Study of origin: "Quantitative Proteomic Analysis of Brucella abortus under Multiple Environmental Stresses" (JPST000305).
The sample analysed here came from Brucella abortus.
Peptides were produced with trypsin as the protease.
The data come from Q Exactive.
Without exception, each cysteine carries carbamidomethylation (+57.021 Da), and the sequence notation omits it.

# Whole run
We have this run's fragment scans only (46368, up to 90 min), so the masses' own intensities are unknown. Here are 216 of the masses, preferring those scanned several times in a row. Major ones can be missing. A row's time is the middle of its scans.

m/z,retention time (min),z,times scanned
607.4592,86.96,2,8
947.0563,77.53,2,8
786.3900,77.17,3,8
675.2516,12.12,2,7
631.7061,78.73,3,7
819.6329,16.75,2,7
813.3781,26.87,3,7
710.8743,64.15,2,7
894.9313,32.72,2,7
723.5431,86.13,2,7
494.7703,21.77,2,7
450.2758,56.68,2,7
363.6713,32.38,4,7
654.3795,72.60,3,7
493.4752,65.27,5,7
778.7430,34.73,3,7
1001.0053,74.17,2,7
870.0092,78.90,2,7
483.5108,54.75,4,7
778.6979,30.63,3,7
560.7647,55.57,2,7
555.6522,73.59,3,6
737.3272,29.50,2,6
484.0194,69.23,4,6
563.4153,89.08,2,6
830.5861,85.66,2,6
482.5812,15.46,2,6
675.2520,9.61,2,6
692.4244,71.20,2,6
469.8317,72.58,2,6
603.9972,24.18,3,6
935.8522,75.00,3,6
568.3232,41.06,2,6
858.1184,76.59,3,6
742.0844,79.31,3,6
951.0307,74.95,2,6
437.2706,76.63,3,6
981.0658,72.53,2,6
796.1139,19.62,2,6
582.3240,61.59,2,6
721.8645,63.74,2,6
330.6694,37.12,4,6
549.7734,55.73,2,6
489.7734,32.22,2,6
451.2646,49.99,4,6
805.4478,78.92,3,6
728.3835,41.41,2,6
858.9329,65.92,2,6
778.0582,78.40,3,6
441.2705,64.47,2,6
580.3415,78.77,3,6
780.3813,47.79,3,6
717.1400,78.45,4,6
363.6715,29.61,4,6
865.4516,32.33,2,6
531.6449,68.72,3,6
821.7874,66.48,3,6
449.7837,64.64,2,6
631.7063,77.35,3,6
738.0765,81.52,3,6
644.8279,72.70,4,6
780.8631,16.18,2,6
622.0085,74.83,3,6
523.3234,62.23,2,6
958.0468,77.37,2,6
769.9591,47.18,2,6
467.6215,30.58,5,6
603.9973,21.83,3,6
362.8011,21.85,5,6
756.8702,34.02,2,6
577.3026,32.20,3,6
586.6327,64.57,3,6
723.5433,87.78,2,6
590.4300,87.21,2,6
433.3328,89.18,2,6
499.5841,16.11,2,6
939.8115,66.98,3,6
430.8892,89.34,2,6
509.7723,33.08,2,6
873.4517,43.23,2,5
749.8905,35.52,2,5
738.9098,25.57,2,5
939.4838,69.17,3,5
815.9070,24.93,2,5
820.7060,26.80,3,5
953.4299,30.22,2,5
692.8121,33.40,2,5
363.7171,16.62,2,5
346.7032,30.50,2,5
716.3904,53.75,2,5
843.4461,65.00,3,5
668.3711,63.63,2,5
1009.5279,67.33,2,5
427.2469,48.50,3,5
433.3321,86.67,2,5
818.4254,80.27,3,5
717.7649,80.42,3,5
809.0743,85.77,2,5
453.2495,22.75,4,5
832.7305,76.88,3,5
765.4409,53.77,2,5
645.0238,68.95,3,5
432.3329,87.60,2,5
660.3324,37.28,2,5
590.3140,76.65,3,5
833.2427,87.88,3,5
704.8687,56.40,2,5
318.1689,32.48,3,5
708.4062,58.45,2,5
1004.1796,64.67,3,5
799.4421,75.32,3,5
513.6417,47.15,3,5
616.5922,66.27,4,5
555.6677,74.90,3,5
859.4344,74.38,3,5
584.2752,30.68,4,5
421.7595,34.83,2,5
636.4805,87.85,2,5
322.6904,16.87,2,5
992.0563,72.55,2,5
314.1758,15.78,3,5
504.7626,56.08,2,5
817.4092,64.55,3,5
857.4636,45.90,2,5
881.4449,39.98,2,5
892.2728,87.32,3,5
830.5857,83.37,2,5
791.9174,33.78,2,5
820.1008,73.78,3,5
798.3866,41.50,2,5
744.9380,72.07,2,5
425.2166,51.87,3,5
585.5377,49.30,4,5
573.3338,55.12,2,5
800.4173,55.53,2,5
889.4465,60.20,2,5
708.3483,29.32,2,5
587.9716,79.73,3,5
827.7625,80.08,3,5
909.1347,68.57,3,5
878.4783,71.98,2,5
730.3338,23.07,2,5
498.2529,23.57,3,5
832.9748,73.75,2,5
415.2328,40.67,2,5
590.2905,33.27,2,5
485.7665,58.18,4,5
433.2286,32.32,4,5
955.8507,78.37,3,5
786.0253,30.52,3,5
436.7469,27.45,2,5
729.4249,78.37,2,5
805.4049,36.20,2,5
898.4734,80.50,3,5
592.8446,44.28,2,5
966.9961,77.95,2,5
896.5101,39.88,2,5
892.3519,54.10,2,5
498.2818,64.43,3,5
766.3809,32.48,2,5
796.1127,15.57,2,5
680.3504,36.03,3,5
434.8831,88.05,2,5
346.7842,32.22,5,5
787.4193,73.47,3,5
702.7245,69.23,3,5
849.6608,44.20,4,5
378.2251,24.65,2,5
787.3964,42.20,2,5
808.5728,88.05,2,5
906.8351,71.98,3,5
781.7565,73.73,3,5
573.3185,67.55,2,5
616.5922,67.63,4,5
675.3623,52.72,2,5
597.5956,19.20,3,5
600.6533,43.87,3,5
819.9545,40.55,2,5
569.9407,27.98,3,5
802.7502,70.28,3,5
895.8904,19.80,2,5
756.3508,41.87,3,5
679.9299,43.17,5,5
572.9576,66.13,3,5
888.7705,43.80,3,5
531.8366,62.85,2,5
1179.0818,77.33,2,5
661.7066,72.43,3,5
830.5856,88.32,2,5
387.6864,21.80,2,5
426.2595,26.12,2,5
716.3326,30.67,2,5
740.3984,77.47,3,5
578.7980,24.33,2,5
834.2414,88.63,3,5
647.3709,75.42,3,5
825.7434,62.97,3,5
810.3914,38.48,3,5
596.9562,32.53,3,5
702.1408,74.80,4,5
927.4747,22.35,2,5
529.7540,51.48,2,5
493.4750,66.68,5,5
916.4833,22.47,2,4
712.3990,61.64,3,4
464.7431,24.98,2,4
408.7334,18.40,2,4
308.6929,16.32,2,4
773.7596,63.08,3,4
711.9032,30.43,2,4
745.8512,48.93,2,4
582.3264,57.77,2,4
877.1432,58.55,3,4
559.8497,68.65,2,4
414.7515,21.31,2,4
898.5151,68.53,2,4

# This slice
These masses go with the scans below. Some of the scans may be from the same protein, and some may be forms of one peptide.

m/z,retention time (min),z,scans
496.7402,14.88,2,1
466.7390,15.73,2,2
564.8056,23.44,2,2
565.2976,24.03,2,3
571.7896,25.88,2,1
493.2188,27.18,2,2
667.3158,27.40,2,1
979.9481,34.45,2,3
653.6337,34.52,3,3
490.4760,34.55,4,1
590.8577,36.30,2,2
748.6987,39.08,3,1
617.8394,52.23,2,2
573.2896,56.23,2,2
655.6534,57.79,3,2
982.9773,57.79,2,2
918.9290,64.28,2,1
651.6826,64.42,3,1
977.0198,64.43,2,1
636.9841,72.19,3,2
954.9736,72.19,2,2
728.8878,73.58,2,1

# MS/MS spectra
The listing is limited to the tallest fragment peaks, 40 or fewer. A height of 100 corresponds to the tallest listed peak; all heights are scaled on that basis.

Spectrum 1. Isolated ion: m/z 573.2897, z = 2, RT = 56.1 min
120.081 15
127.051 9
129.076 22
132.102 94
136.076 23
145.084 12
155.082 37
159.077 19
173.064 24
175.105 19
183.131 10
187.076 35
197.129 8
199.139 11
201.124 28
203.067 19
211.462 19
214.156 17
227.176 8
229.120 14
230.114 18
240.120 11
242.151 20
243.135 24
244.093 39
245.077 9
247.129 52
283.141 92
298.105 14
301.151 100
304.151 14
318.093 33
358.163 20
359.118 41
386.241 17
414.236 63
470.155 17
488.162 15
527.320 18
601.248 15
Fragment matches: 301.151 b3 | 132.102 y1 | 283.141 b3-H2O | 414.236 b4 | 247.129 y2 | 359.118 int. DAGD | 244.093 int. DAG | 155.082 b2-H2O | 243.135 int. LE | 242.151 int. QI | 358.163 int. LED | 230.114 int. TQ | 527.320 b5 | 214.156 int. QI-CO | 386.241 a4 | 601.248 y6-H2O | 229.120 y2-H2O | 304.151 y3 | 245.077 int. ED | 227.176 int. IL
Leading candidate: ATQILEDAGDL
Est. probability: 0.99
Protein: Sugar ABC transporter, periplasmic sugar-binding protein (BruAb1_0230, Q57FE7)

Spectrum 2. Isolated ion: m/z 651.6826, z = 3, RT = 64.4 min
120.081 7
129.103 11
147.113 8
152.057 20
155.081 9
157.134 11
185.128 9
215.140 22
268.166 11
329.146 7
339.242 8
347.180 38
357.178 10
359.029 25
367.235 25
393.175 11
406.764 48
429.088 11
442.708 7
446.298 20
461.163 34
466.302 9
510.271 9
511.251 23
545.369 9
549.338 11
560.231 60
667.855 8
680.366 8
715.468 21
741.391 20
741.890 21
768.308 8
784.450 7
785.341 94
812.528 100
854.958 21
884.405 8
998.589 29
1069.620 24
Fragment matches: 812.528 y8 | 785.341 b7 | 560.231 b4 | 406.764 y8^2 | 461.163 b3 | 998.589 y10 | 367.235 int. PGLV | 1069.620 y11 | 511.251 int. PAGVAD | 215.140 y4-NH3^2 | 715.468 y7 | 446.298 y4 | 129.103 y1-H2O | 268.166 int. VPA | 357.178 int. VADA | 155.081 int. PG | 466.302 int. PGLVV | 545.369 y5 | 147.113 y1 | 768.308 b7-NH3 | 884.405 b8
Leading candidate: CWNVPAGVADAPGLVVTVK
Est. probability: 0.99
Protein: TolA, tolA protein (tolA, Q57BI2)

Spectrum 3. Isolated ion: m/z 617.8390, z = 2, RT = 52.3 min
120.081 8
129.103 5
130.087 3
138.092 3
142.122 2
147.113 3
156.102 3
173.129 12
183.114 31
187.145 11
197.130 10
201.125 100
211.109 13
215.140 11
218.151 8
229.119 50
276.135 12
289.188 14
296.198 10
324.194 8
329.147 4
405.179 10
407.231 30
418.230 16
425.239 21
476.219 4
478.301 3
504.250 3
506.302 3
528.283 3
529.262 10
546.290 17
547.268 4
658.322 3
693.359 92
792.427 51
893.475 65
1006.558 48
Fragment matches: 201.125 a2 | 693.359 y6 | 893.475 y8 | 792.427 y7 | 229.119 b2 | 1006.558 y9 | 425.239 b4-H2O | 546.290 y5 | 418.230 y4 | 289.188 y3 | 211.109 b2-H2O | 276.135 int. FQ | 215.140 int. LT | 187.145 int. LT-CO | 197.130 int. LT-H2O | 529.262 y5-NH3 | 405.179 int. FQE | 218.151 y2 | 324.194 b3-H2O | 120.081 imm(F) | 129.103 y1-H2O | 476.219 int. FQEA | 329.147 int. QEA | 147.113 y1 | 528.283 y5-H2O | 130.087 y1-NH3 | 504.250 int. VFQE
Leading candidate: EVLTVFQEAAK
Est. probability: 0.99
Protein: Sugar ABC transporter, periplasmic sugar-binding protein (BruAb1_0230, Q57FE7)

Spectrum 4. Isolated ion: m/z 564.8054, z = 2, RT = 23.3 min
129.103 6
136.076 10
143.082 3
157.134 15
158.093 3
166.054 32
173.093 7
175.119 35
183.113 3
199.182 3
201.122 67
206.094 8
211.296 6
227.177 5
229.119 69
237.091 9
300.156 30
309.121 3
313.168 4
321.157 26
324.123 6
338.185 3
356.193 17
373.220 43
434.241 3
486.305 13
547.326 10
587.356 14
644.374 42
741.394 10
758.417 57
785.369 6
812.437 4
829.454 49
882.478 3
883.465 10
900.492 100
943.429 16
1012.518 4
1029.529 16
Fragment matches: 900.492 y9 | 229.119 b2 | 201.122 a2 | 758.417 y7 | 829.454 y8 | 373.220 y3 | 644.374 y6 | 175.119 y1 | 300.156 b3 | 356.193 y3-NH3 | 1029.529 y10 | 587.356 y5 | 486.305 y4 | 883.465 y9-NH3 | 741.394 y7-NH3 | 882.478 y9-H2O | 158.093 y1-NH3 | 143.082 int. AA
Leading candidate: VEAANGTLPTR
Est. probability: 0.99
Protein: Sugar ABC transporter, periplasmic sugar-binding protein (BruAb1_0230, Q57FE7)

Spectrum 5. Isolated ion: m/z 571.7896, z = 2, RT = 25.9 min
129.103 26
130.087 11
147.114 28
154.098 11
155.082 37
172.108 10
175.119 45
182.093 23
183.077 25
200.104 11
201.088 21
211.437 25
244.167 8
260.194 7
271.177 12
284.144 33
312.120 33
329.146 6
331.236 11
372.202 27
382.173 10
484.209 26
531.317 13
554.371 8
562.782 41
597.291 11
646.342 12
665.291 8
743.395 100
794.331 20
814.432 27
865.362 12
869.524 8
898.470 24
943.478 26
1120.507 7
Fragment matches: 743.395 y7 | 562.782 precursor-H2O^2 | 312.120 b3-NH3 | 147.114 y1 | 814.432 y8 | 372.202 y7^2 | 484.209 int. PDAEA | 129.103 y1-H2O | 943.478 y9 | 183.077 b2-NH3 | 182.093 b2-H2O | 201.088 int. AE | 794.331 b8-H2O | 531.317 y5 | 646.342 y6 | 865.362 b9-H2O | 200.104 b2 | 597.291 int. PDAEAL | 130.087 y1-NH3 | 331.236 y3 | 382.173 b4-H2O | 172.108 a2 | 665.291 b7-H2O | 260.194 y2 | 329.146 b3
Leading candidate: QAEAPDAEALK
Est. probability: 0.99
Protein: TolA, tolA protein (tolA, Q57BI2)

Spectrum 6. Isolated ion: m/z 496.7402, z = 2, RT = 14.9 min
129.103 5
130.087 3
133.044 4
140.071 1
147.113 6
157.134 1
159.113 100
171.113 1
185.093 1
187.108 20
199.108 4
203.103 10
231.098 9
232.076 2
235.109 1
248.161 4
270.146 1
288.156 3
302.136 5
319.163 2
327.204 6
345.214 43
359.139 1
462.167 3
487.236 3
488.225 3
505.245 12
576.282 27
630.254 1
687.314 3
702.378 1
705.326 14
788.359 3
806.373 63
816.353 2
Fragment matches: 159.113 a2 | 806.373 y7 | 345.214 y3 | 576.282 y5 | 187.108 b2 | 705.326 y6 | 505.245 y4 | 203.103 int. TE-CO | 231.098 int. TE | 147.113 y1 | 327.204 y3-H2O | 129.103 y1-H2O | 302.136 int. TEA | 248.161 y2 | 133.044 imm(C(cam)) | 199.108 int. PT | 788.359 y7-H2O | 487.236 y4-H2O | 488.225 precursor-NH3^2 | 462.167 int. TEAC | 687.314 y6-H2O | 288.156 b3 | 130.087 y1-NH3 | 232.076 int. AC | 359.139 int. CPT | 270.146 b3-H2O | 630.254 b6-H2O | 171.113 int. PT-CO
Leading candidate: SVTEACPTK
Est. probability: 0.99
Protein: Sugar ABC transporter, periplasmic sugar-binding protein (BruAb1_0230, Q57FE7)

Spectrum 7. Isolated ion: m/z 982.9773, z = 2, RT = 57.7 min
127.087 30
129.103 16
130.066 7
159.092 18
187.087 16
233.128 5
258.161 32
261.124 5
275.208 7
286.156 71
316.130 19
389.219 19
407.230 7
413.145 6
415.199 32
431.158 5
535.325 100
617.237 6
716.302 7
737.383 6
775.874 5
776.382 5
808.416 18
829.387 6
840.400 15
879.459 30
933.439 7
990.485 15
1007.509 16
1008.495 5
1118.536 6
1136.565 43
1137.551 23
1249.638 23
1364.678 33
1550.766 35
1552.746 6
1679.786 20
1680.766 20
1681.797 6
Fragment matches: 535.325 y4 | 286.156 b2 | 1136.565 y10 | 1550.766 y13 | 1364.678 y12 | 415.199 b3 | 258.161 a2 | 879.459 y8 | 1249.638 y11 | 1679.786 y14 | 316.130 int. WE | 389.219 int. PYK | 808.416 y7 | 159.092 imm(W) | 129.103 y1-H2O | 1007.509 y9 | 840.400 y14^2 | 990.485 y9-NH3 | 275.208 y2 | 716.302 b5 | 933.439 y15^2 | 737.383 y6 | 413.145 int. EWD-H2O | 617.237 int. WEWD | 829.387 b6 | 1118.536 y10-H2O | 776.382 y13^2 isotope | 431.158 int. EWD | 775.874 y13^2 | 233.128 int. PY-CO | 261.124 int. PY
Leading candidate: VWEWDIEQAASDPYKK
Est. probability: 0.99
Protein: Sugar ABC transporter, periplasmic sugar-binding protein (BruAb1_0230, Q57FE7)

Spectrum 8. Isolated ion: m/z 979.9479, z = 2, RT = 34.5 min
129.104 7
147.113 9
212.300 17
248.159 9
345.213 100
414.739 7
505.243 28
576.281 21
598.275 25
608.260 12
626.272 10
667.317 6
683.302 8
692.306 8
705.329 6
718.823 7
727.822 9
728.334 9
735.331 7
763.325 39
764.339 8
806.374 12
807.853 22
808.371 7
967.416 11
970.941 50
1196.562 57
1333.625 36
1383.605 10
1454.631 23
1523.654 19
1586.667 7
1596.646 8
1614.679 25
Relative to scan 6, the neutral mass is about 966.42 Da heavier. Recurring here: scan 6's y1, y2, y3, y4, y5, y6 and y7.
Fragment matches: 345.213 y3 | 1196.562 y11 | 970.941 precursor-H2O^2 | 763.325 b7 | 1333.625 y12 | 505.243 y4 | 1614.679 b15 | 598.275 a6 | 1454.631 b14 | 807.853 b15^2 | 576.281 y5 | 806.374 y7 | 608.260 b6-H2O | 967.416 b9 | 1383.605 b13 | 626.272 b6 | 248.159 y2 | 147.113 y1 | 727.822 b14^2 | 683.302 b13-H2O^2 | 692.306 b13^2 | 1596.646 b15-H2O | 718.823 b14-H2O^2 | 735.331 a7 | 129.104 y1-H2O | 705.329 y6 | 667.317 y12^2
Leading candidate: TGWSGHHGFSVTEACPTK
Est. probability: 0.99
Protein: Sugar ABC transporter, periplasmic sugar-binding protein (BruAb1_0230, Q57FE7)

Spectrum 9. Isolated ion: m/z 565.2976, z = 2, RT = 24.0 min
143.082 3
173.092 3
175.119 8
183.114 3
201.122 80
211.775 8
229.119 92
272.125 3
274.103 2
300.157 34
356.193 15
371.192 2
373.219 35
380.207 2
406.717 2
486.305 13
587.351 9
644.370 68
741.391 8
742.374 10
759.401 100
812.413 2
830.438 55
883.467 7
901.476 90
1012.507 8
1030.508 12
Against scan 4, the neutral mass is about 0.98 Da heavier. Recurring here: that scan's b2, b3, y1, y3, y4, y5 and y6. Moved by the same mass: that scan's y7 to 759.401, y8 to 830.438, y9 to 901.476, y10 to 1030.508.
Fragment matches: 759.401 y7 | 229.119 b2 | 901.476 y9 | 201.122 a2 | 644.370 y6 | 830.438 y8 | 373.219 y3 | 300.157 b3 | 356.193 y3-NH3 | 486.305 y4 | 1030.508 y10 | 742.374 y7-NH3 | 587.351 y5 | 741.391 y7-H2O | 1012.507 y10-H2O | 175.119 y1 | 883.467 y9-H2O | 272.125 int. EAA | 143.082 int. AA | 274.103 int. N[Deamidated]GT | 371.192 b4 | 406.717 y8-H2O^2 | 380.207 y7^2
Leading candidate: VEAAN[Deamidated]GTLPTR
Est. probability: 0.99
Protein: Sugar ABC transporter, periplasmic sugar-binding protein (BruAb1_0230, Q57FE7)

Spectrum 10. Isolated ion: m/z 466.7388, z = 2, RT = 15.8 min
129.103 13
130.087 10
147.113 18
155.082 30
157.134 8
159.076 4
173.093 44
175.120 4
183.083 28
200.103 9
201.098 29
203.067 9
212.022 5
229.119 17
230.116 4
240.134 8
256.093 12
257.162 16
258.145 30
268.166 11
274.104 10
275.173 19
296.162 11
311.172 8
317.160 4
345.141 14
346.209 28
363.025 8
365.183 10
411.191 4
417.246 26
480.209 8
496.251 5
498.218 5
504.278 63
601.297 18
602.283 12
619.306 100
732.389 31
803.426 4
Fragment matches: 619.306 y6 | 504.278 y5 | 173.093 a2 | 732.389 y7 | 258.145 y2-NH3 | 346.209 y3 | 417.246 y4 | 275.173 y2 | 147.113 y1 | 601.297 y6-H2O | 229.119 int. LD | 257.162 y2-H2O | 345.141 int. DSAA | 129.103 y1-H2O | 256.093 int. DSA-H2O | 602.283 y6-NH3 | 296.162 b3-H2O | 130.087 y1-NH3 | 274.104 int. DSA | 203.067 int. DS | 200.103 int. AQ | 498.218 b5-H2O | 803.426 y8 | 230.116 int. SAA | 159.076 int. SA | 411.191 b4-H2O
Leading candidate: EALDSAAQK
Est. probability: 0.99
Protein: Sugar ABC transporter, periplasmic sugar-binding protein (BruAb1_0230, Q57FE7)

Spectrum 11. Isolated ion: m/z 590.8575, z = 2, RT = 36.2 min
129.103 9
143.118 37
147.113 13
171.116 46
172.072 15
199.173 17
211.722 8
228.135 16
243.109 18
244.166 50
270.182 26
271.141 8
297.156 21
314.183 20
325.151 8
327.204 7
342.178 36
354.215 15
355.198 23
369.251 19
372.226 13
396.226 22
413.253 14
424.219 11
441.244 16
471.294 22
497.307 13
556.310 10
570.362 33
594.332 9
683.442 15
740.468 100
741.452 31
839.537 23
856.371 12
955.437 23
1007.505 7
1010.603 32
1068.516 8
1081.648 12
Fragment matches: 740.468 y7 | 244.166 y2 | 171.116 b2 | 143.118 a2 | 342.178 b4 | 570.362 y5 | 1010.603 y10 | 270.182 int. VGI | 839.537 y8 | 355.198 y3-NH3 | 471.294 y4 | 314.183 a4 | 369.251 int. VGIV | 243.109 int. AGN | 441.244 b5 | 228.135 b3 | 354.215 y3-H2O | 172.072 int. GN | 683.442 y6 | 413.253 a5 | 147.113 y1 | 372.226 y3 | 1081.648 y11 | 424.219 b5-NH3 | 594.332 b7-NH3 | 129.103 y1-H2O | 325.151 b4-NH3 | 271.141 int. GNV | 327.204 int. VVQ
Leading candidate: VAGNVGIVVQPK
Est. probability: 0.99
Protein: Sugar ABC transporter, periplasmic sugar-binding protein (BruAb1_0230, Q57FE7)

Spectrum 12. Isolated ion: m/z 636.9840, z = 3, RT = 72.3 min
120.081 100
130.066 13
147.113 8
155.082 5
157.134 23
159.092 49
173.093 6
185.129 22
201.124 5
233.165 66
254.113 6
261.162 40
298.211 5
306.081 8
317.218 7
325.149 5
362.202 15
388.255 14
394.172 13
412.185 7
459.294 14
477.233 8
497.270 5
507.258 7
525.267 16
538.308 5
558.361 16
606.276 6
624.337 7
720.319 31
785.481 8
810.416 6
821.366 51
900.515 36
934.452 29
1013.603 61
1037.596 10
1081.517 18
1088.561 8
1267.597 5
Fragment matches: 120.081 imm(F) | 821.366 y7 | 159.092 imm(W) | 720.319 y6 | 934.452 y8 | 1081.517 y9 | 525.267 b6-H2O | 362.202 y3 | 147.113 y1 | 477.233 y4 | 412.185 b5-H2O | 624.337 b7-H2O | 254.113 b3-H2O | 606.276 y5 | 173.093 a2 | 810.416 b8-H2O | 1267.597 y10 | 325.149 b4-H2O | 201.124 int. SL
Leading candidate: EAAASLVWFLTNEDSQK
Est. probability: 0.99
Protein: Sugar ABC transporter, periplasmic sugar-binding protein (BruAb1_0230, Q57FE7)
Apparently also in the isolation window: FLLDNLVAAGLK (2+), giving 261.162 b2 | 317.218 y3 | 388.255 y4 | 459.294 y5 | 558.361 y6 | 900.515 y9 | 1013.603 y10

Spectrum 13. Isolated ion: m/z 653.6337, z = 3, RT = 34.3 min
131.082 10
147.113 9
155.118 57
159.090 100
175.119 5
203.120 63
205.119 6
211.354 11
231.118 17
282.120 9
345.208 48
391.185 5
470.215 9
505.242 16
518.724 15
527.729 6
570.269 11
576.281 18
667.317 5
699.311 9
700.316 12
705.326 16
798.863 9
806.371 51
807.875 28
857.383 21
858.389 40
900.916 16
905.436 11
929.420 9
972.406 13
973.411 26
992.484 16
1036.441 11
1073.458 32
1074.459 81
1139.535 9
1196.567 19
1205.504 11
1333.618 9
The same neutral mass as scan 8, at another charge and at about the same time. The peaks in common include scan 8's y3, y4, y5, y6, y7, y11, y12 and y12^2.
Fragment matches: 159.090 imm(W) | 806.371 y7 | 345.208 y3 | 807.875 y15^2 | 1196.567 y11 | 576.281 y5 | 505.242 y4 | 705.326 y6 | 900.916 y16^2 | 992.484 y9 | 518.724 b10-H2O^2 | 570.269 y10^2 | 905.436 y8 | 1036.441 b10-H2O | 131.082 a2 | 929.420 y17^2 | 798.863 y15-H2O^2 | 147.113 y1 | 282.120 int. SGH | 1333.618 y12 | 1139.535 y10 | 527.729 b10^2 | 667.317 y12^2
Leading candidate: TGWSGHHGFSVTEACPTK
Est. probability: 0.99
Protein: Sugar ABC transporter, periplasmic sugar-binding protein (BruAb1_0230, Q57FE7)

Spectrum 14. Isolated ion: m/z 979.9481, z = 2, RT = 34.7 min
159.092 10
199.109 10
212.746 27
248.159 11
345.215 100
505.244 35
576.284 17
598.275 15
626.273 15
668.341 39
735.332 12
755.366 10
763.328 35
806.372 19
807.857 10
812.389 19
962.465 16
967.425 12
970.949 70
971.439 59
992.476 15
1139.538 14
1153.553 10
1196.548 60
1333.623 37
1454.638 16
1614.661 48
Same precursor as scan 8 and at about the same time. Shared peaks include that scan's b15^2, y2, y3, y4, y5, y7, y11 and y12.
Fragment matches: 345.215 y3 | 970.949 precursor-H2O^2 | 1196.548 y11 | 971.439 precursor-NH3^2 | 1614.661 b15 | 1333.623 y12 | 505.244 y4 | 763.328 b7 | 806.372 y7 | 576.284 y5 | 1454.638 b14 | 626.273 b6 | 598.275 a6 | 992.476 y9 | 1139.538 y10 | 967.425 b9 | 735.332 a7 | 248.159 y2 | 159.092 imm(W) | 199.109 int. PT | 807.857 b15^2
Leading candidate: TGWSGHHGFSVTEACPTK
Est. probability: 0.99
Protein: Sugar ABC transporter, periplasmic sugar-binding protein (BruAb1_0230, Q57FE7)

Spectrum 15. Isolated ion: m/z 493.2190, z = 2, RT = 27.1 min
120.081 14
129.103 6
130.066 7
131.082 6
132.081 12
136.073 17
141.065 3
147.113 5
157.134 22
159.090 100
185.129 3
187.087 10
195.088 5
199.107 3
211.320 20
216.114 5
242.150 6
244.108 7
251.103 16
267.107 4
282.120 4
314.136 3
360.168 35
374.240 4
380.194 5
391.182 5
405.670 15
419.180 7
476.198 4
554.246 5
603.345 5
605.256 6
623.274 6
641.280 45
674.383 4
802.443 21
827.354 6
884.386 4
Fragment matches: 159.090 imm(W) | 641.280 y6 | 360.168 y3 | 120.081 imm(F) | 419.180 int. SGHH | 244.108 int. GW | 827.354 y7 | 131.082 a2 | 623.274 y6-H2O | 554.246 y5 | 195.088 int. GH | 216.114 int. GW-CO | 884.386 y8 | 282.120 int. SGH | 141.065 b2-H2O
Leading candidate: TGWSGHHGF
Est. probability: 0.99
Protein: Sugar ABC transporter, periplasmic sugar-binding protein (BruAb1_0230, Q57FE7)

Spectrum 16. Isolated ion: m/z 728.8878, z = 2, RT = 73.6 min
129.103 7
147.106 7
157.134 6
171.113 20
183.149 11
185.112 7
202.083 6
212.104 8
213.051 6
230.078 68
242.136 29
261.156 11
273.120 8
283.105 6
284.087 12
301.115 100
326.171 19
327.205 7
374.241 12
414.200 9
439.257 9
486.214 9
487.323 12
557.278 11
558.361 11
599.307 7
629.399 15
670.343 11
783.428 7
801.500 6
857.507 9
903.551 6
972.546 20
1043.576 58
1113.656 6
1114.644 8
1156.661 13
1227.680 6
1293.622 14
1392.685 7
Fragment matches: 301.115 b3 | 230.078 b2 | 1043.576 y10 | 171.113 int. VA | 972.546 y9 | 629.399 y6 | 1293.622 b13-NH3 | 1156.661 y11 | 284.087 b3-NH3 | 487.323 y4 | 374.241 y3 | 558.361 y5 | 261.156 y2 | 857.507 y8 | 414.200 b4 | 273.120 a3 | 129.103 y1-H2O | 283.105 b3-H2O | 202.083 a2 | 213.051 b2-NH3
Leading candidate: NDAIADEVAALLNK
Est. probability: 0.99
Protein: TolA, tolA protein (tolA, Q57BI2)

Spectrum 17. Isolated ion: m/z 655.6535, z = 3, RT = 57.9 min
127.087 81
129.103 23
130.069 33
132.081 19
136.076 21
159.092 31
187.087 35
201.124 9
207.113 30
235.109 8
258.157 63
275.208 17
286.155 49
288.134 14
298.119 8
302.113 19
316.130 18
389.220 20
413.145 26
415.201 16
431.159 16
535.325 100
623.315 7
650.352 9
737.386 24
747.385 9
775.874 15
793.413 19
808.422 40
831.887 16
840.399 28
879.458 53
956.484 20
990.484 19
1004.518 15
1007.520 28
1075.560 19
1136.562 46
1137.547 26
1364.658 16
The same neutral mass as scan 7, in a different charge state and at about the same time. The peaks in common include scan 7's y4, y6, y7, y8, y9, y10, y13^2 and y14^2.
Fragment matches: 535.325 y4 | 879.458 y8 | 286.155 b2 | 1136.562 y10 | 808.422 y7 | 159.092 imm(W) | 840.399 y14^2 | 1007.520 y9 | 413.145 int. EWD-H2O | 737.386 y6 | 129.103 y1-H2O | 136.076 imm(Y) | 389.220 int. PYK | 990.484 y9-NH3 | 302.113 int. WD | 316.130 int. WE | 275.208 y2 | 415.201 b3 | 831.887 y14-NH3^2 | 431.159 int. EWD | 775.874 y13^2 | 288.134 int. WE-CO | 650.352 y5 | 298.119 int. WE-H2O
Leading candidate: VWEWDIEQAASDPYKK
Est. probability: 0.99
Protein: Sugar ABC transporter, periplasmic sugar-binding protein (BruAb1_0230, Q57FE7)

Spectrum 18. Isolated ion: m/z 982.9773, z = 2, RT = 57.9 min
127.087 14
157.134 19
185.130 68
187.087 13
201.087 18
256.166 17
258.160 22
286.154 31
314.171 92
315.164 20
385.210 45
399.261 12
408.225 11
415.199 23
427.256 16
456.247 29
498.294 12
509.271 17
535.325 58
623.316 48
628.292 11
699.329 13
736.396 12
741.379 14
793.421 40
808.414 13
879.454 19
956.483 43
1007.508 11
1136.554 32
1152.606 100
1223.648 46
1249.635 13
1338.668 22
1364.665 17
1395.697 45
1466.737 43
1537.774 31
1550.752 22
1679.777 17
The same precursor as scan 7 and at about the same time. Shared peaks include that scan's y7, y8, y9, y10, y11, y12, y13 and y14.
Fragment matches: 535.325 y4 | 1136.554 y10 | 286.154 b2 | 415.199 b3 | 258.160 a2 | 1550.752 y13 | 879.454 y8 | 1364.665 y12 | 1679.777 y14 | 808.414 y7 | 1249.635 y11 | 1007.508 y9
Leading candidate: VWEWDIEQAASDPYKK
Est. probability: 0.99
Protein: Sugar ABC transporter, periplasmic sugar-binding protein (BruAb1_0230, Q57FE7)
Apparently also in the isolation window: IAEIAAGDAPVYGINTGFGK (2+), giving 314.171 b3 | 408.225 y4 | 427.256 b4 | 498.294 b5 | 509.271 y5 | 623.316 y6 | 736.396 y7 | 741.379 b8 | 793.421 y8 | 956.483 y9 | 1152.606 y11 | 1338.668 y13

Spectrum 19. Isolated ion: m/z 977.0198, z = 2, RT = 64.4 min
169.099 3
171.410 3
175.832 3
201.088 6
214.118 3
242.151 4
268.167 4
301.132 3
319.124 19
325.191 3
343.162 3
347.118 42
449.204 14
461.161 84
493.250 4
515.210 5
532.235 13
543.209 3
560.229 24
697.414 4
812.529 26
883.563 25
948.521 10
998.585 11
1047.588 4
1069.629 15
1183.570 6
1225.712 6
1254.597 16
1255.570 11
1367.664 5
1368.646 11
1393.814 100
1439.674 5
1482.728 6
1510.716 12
Same neutral mass as scan 2, in a different charge state and at about the same time. Shared peaks include scan 2's b3, b4, y8, y10 and y11.
Fragment matches: 1393.814 y15 | 461.161 b3 | 347.118 b2 | 812.529 y8 | 883.563 y9 | 560.229 b4 | 319.124 a2 | 1069.629 y11 | 532.235 a4 | 998.585 y10 | 1225.712 y13 | 268.167 int. VPA | 697.414 y15^2 | 169.099 int. PA | 343.162 int. GVAD | 214.118 int. NV | 301.132 int. WN | 543.209 b4-NH3
Leading candidate: CWNVPAGVADAPGLVVTVK
Est. probability: 0.90
Protein: TolA, tolA protein (tolA, Q57BI2)

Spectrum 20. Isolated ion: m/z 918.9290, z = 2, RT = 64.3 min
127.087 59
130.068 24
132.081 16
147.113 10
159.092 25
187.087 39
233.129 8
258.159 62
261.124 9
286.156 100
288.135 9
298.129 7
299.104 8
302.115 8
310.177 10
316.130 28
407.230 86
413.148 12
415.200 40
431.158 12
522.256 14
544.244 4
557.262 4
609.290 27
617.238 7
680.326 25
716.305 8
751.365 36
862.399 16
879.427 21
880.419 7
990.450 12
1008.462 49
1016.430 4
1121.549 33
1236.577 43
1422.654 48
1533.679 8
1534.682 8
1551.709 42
Against scan 17, this peptide measures about 128.10 Da lighter. Shared peaks include scan 17's b2 and b3. Moved by the same mass: that scan's y2 to 147.113 (y1 here), y4 to 407.230 (y3 here), y5 to 522.256 (y4 here), y6 to 609.290 (y5 here), y7 to 680.326 (y6 here).
Fragment matches: 286.156 b2 | 407.230 y3 | 258.159 a2 | 1008.462 y9 | 1422.654 y12 | 1236.577 y11 | 1551.709 y13 | 415.200 b3 | 751.365 y7 | 1121.549 y10 | 316.130 int. WE | 609.290 y5 | 159.092 imm(W) | 680.326 y6 | 879.427 y8 | 862.399 y8-NH3 | 522.256 y4 | 431.158 int. EWD | 413.148 int. EWD-H2O | 990.450 y9-H2O | 310.177 y2 | 147.113 y1 | 261.124 int. PY | 288.135 int. WE-CO | 1534.682 y13-NH3 | 233.129 int. PY-CO | 302.115 int. WD | 716.305 b5 | 1533.679 y13-H2O | 617.238 int. WEWD | 544.244 int. EWDI
Leading candidate: VWEWDIEQAASDPYK
Est. probability: 0.99
Protein: Sugar ABC transporter, periplasmic sugar-binding protein (BruAb1_0230, Q57FE7)

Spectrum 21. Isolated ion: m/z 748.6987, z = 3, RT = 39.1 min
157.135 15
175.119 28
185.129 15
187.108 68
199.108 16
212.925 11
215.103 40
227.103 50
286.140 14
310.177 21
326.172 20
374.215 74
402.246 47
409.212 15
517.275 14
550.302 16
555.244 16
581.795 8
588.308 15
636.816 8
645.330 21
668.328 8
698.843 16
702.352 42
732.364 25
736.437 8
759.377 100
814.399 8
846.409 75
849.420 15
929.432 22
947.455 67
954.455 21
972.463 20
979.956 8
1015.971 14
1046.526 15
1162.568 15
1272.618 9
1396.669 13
Fragment matches: 759.377 y9 | 846.409 y10 | 947.455 y11 | 227.103 int. PE | 402.246 y4 | 702.352 y8 | 175.119 y1 | 929.432 y11-H2O | 954.455 b10-H2O | 645.330 y7 | 972.463 b10 | 326.172 int. PEV | 199.108 int. TP | 555.244 b6-H2O | 185.129 b2 | 1046.526 y12 | 157.135 a2 | 588.308 y6 | 517.275 y5 | 1272.618 y14 | 636.816 y14^2 | 668.328 b7-H2O | 814.399 b8
Leading candidate: LAEDGSIQGTPEVTSGGGADGVAR
Est. probability: 0.99
Protein: TolA, tolA protein (tolA, Q57BI2)

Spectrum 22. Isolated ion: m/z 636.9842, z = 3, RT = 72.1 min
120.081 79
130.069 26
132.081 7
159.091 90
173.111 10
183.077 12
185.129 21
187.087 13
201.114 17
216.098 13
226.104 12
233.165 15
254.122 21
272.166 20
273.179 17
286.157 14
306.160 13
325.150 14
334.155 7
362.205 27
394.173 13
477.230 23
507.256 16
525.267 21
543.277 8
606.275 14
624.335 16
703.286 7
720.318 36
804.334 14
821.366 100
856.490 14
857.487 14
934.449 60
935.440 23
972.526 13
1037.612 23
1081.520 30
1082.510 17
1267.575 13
The same precursor as scan 12 and at about the same time. Recurring here: that scan's y3, y4, y5, y6, y7, y8 and y9.
Fragment matches: 821.366 y7 | 159.091 imm(W) | 120.081 imm(F) | 934.449 y8 | 720.318 y6 | 1081.520 y9 | 362.205 y3 | 477.230 y4 | 525.267 b6-H2O | 624.335 b7-H2O | 606.275 y5 | 325.150 b4-H2O | 804.334 y7-NH3 | 286.157 int. VW | 216.098 int. TN | 306.160 int. WF-CO | 183.077 b2-H2O | 543.277 b6 | 703.286 y6-NH3 | 334.155 int. WF
Leading candidate: EAAASLVWFLTNEDSQK
Est. probability: 0.99
Protein: Sugar ABC transporter, periplasmic sugar-binding protein (BruAb1_0230, Q57FE7)

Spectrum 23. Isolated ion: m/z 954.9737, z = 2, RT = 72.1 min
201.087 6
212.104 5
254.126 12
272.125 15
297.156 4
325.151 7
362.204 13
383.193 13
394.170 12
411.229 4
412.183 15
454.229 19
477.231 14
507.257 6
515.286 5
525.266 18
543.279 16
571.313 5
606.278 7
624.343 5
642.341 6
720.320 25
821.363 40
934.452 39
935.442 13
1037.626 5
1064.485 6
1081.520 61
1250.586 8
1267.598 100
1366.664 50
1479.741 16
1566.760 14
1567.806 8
Same neutral mass as scan 22, at another charge and at about the same time. The peaks in common include scan 22's b6, y3, y4, y5, y6, y7, y8 and y9.
Fragment matches: 1267.598 y10 | 1081.520 y9 | 1366.664 y11 | 821.363 y7 | 934.452 y8 | 720.320 y6 | 525.266 b6-H2O | 543.279 b6 | 1479.741 y12 | 412.183 b5-H2O | 272.125 b3 | 477.231 y4 | 362.204 y3 | 325.151 b4-H2O | 606.278 y5 | 201.087 b2 | 1064.485 y9-NH3 | 642.341 b7 | 515.286 a6 | 624.343 b7-H2O
Leading candidate: EAAASLVWFLTNEDSQK
Est. probability: 0.99
Protein: Sugar ABC transporter, periplasmic sugar-binding protein (BruAb1_0230, Q57FE7)

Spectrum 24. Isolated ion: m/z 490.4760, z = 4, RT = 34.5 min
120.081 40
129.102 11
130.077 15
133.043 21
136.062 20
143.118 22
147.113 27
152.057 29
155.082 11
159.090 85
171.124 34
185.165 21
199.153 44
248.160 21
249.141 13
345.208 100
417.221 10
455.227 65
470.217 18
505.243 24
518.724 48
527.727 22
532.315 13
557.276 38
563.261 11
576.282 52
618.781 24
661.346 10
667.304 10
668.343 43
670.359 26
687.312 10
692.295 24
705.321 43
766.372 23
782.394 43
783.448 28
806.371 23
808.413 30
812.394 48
Same neutral mass as scan 13, in a different charge state and at about the same time. Recurring here: that scan's b10^2, y1, y3, y4, y5, y6, y7 and y12^2.
Fragment matches: 345.208 y3 | 159.090 imm(W) | 576.282 y5 | 518.724 b10-H2O^2 | 705.321 y6 | 120.081 imm(F) | 147.113 y1 | 618.781 b12-H2O^2 | 505.243 y4 | 806.371 y7 | 527.727 b10^2 | 133.043 imm(C(cam)) | 248.160 y2 | 129.102 y1-H2O | 667.304 y12^2 | 687.312 y6-H2O
Leading candidate: TGWSGHHGFSVTEACPTK
Est. probability: 0.99
Protein: Sugar ABC transporter, periplasmic sugar-binding protein (BruAb1_0230, Q57FE7)

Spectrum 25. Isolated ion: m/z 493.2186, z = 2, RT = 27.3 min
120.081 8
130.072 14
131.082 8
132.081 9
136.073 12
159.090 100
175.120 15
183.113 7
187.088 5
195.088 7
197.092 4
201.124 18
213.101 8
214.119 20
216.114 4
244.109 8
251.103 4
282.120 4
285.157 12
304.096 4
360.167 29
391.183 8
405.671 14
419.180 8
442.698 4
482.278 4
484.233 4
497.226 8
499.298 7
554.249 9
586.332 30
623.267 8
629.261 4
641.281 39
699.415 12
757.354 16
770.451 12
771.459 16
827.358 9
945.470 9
The same precursor as scan 15 and at about the same time. Recurring here: scan 15's y3, y5, y6 and y7.
Fragment matches: 159.090 imm(W) | 641.281 y6 | 360.167 y3 | 827.358 y7 | 554.249 y5 | 131.082 a2 | 120.081 imm(F) | 244.109 int. GW | 497.226 y4 | 623.267 y6-H2O | 419.180 int. SGHH | 195.088 int. GH | 216.114 int. GW-CO | 282.120 int. SGH | 442.698 y8^2
Leading candidate: TGWSGHHGF
Est. probability: 0.99
Protein: Sugar ABC transporter, periplasmic sugar-binding protein (BruAb1_0230, Q57FE7)

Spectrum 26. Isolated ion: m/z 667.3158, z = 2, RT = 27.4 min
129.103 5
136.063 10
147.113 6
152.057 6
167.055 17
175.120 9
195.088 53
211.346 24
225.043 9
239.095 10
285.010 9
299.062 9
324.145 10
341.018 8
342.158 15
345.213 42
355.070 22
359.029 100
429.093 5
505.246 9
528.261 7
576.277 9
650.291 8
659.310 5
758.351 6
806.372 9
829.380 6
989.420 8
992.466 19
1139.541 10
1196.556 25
Compared with scan 6, the neutral mass is about 341.15 Da heavier. The peaks in common include scan 6's y1, y3, y4, y5 and y7. Moved by the same mass: that scan's b2 to 528.261 (b5 here).
Fragment matches: 195.088 b2 | 345.213 y3 | 1196.556 y11 | 992.466 y9 | 342.158 b3 | 1139.541 y10 | 324.145 b3-H2O | 505.246 y4 | 576.277 y5 | 806.372 y7 | 989.420 b9 | 528.261 b5 | 829.380 b8 | 147.113 y1 | 758.351 b7 | 129.103 y1-H2O
Leading candidate: HGFSVTEACPTK
Est. probability: 0.99
Protein: Sugar ABC transporter, periplasmic sugar-binding protein (BruAb1_0230, Q57FE7)

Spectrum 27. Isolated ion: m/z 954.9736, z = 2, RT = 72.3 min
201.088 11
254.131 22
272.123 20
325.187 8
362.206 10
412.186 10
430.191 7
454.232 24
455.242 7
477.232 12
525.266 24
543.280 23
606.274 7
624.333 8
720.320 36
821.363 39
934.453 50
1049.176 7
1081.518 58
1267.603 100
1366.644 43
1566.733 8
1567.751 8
Same precursor as scan 23 and at about the same time. Shared peaks include that scan's y4, y5, y6, y7, y8, y9, y10 and y11.
Fragment matches: 1267.603 y10 | 1081.518 y9 | 934.453 y8 | 1366.644 y11 | 821.363 y7 | 720.320 y6 | 525.266 b6-H2O | 543.280 b6 | 272.123 b3 | 477.232 y4 | 201.088 b2 | 362.206 y3 | 412.186 b5-H2O | 624.333 b7-H2O | 606.274 y5 | 430.191 b5
Leading candidate: EAAASLVWFLTNEDSQK
Est. probability: 0.99
Protein: Sugar ABC transporter, periplasmic sugar-binding protein (BruAb1_0230, Q57FE7)

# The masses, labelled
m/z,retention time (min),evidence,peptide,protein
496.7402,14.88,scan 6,SVTEACPTK,"Sugar ABC transporter, periplasmic sugar-binding protein (Q57FE7)"
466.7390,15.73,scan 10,EALDSAAQK,"Sugar ABC transporter, periplasmic sugar-binding protein (Q57FE7)"
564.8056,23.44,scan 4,VEAANGTLPTR,"Sugar ABC transporter, periplasmic sugar-binding protein (Q57FE7)"
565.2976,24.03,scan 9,VEAAN[Deamidated]GTLPTR,"Sugar ABC transporter, periplasmic sugar-binding protein (Q57FE7)"
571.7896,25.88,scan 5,QAEAPDAEALK,tolA
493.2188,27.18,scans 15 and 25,TGWSGHHGF,"Sugar ABC transporter, periplasmic sugar-binding protein (Q57FE7)"
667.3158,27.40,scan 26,HGFSVTEACPTK,"Sugar ABC transporter, periplasmic sugar-binding protein (Q57FE7)"
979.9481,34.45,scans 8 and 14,TGWSGHHGFSVTEACPTK,"Sugar ABC transporter, periplasmic sugar-binding protein (Q57FE7)"
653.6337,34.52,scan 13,TGWSGHHGFSVTEACPTK,"Sugar ABC transporter, periplasmic sugar-binding protein (Q57FE7)"
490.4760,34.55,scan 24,TGWSGHHGFSVTEACPTK,"Sugar ABC transporter, periplasmic sugar-binding protein (Q57FE7)"
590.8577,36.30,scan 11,VAGNVGIVVQPK,"Sugar ABC transporter, periplasmic sugar-binding protein (Q57FE7)"
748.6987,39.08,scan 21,LAEDGSIQGTPEVTSGGGADGVAR,tolA
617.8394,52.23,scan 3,EVLTVFQEAAK,"Sugar ABC transporter, periplasmic sugar-binding protein (Q57FE7)"
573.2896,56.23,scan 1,ATQILEDAGDL,"Sugar ABC transporter, periplasmic sugar-binding protein (Q57FE7)"
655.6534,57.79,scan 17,VWEWDIEQAASDPYKK,"Sugar ABC transporter, periplasmic sugar-binding protein (Q57FE7)"
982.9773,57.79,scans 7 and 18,VWEWDIEQAASDPYKK,"Sugar ABC transporter, periplasmic sugar-binding protein (Q57FE7)"
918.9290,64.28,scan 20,VWEWDIEQAASDPYK,"Sugar ABC transporter, periplasmic sugar-binding protein (Q57FE7)"
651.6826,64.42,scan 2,CWNVPAGVADAPGLVVTVK,tolA
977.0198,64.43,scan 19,CWNVPAGVADAPGLVVTVK,tolA
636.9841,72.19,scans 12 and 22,EAAASLVWFLTNEDSQK,"Sugar ABC transporter, periplasmic sugar-binding protein (Q57FE7)"
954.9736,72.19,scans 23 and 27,EAAASLVWFLTNEDSQK,"Sugar ABC transporter, periplasmic sugar-binding protein (Q57FE7)"
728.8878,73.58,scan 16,NDAIADEVAALLNK,tolA

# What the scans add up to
- Scans 1, 3, 4, 6, 7, 8, 9, 10, 11, 12, 13, 14, 15, 17, 18, 20, 22, 23, 24, 25, 26 and 27: 12 peptides of Sugar ABC transporter, periplasmic sugar-binding protein (BruAb1_0230, Q57FE7). These scans cover residues 294-305, 312-357, 360-386 and 420-439 of its 439 residues.
- Scans 2, 5, 16, 19 and 21: 4 peptides of TolA, tolA protein (tolA, Q57BI2). These scans cover residues 162-172, 217-230, 273-291 and 294-317 of its 356 residues.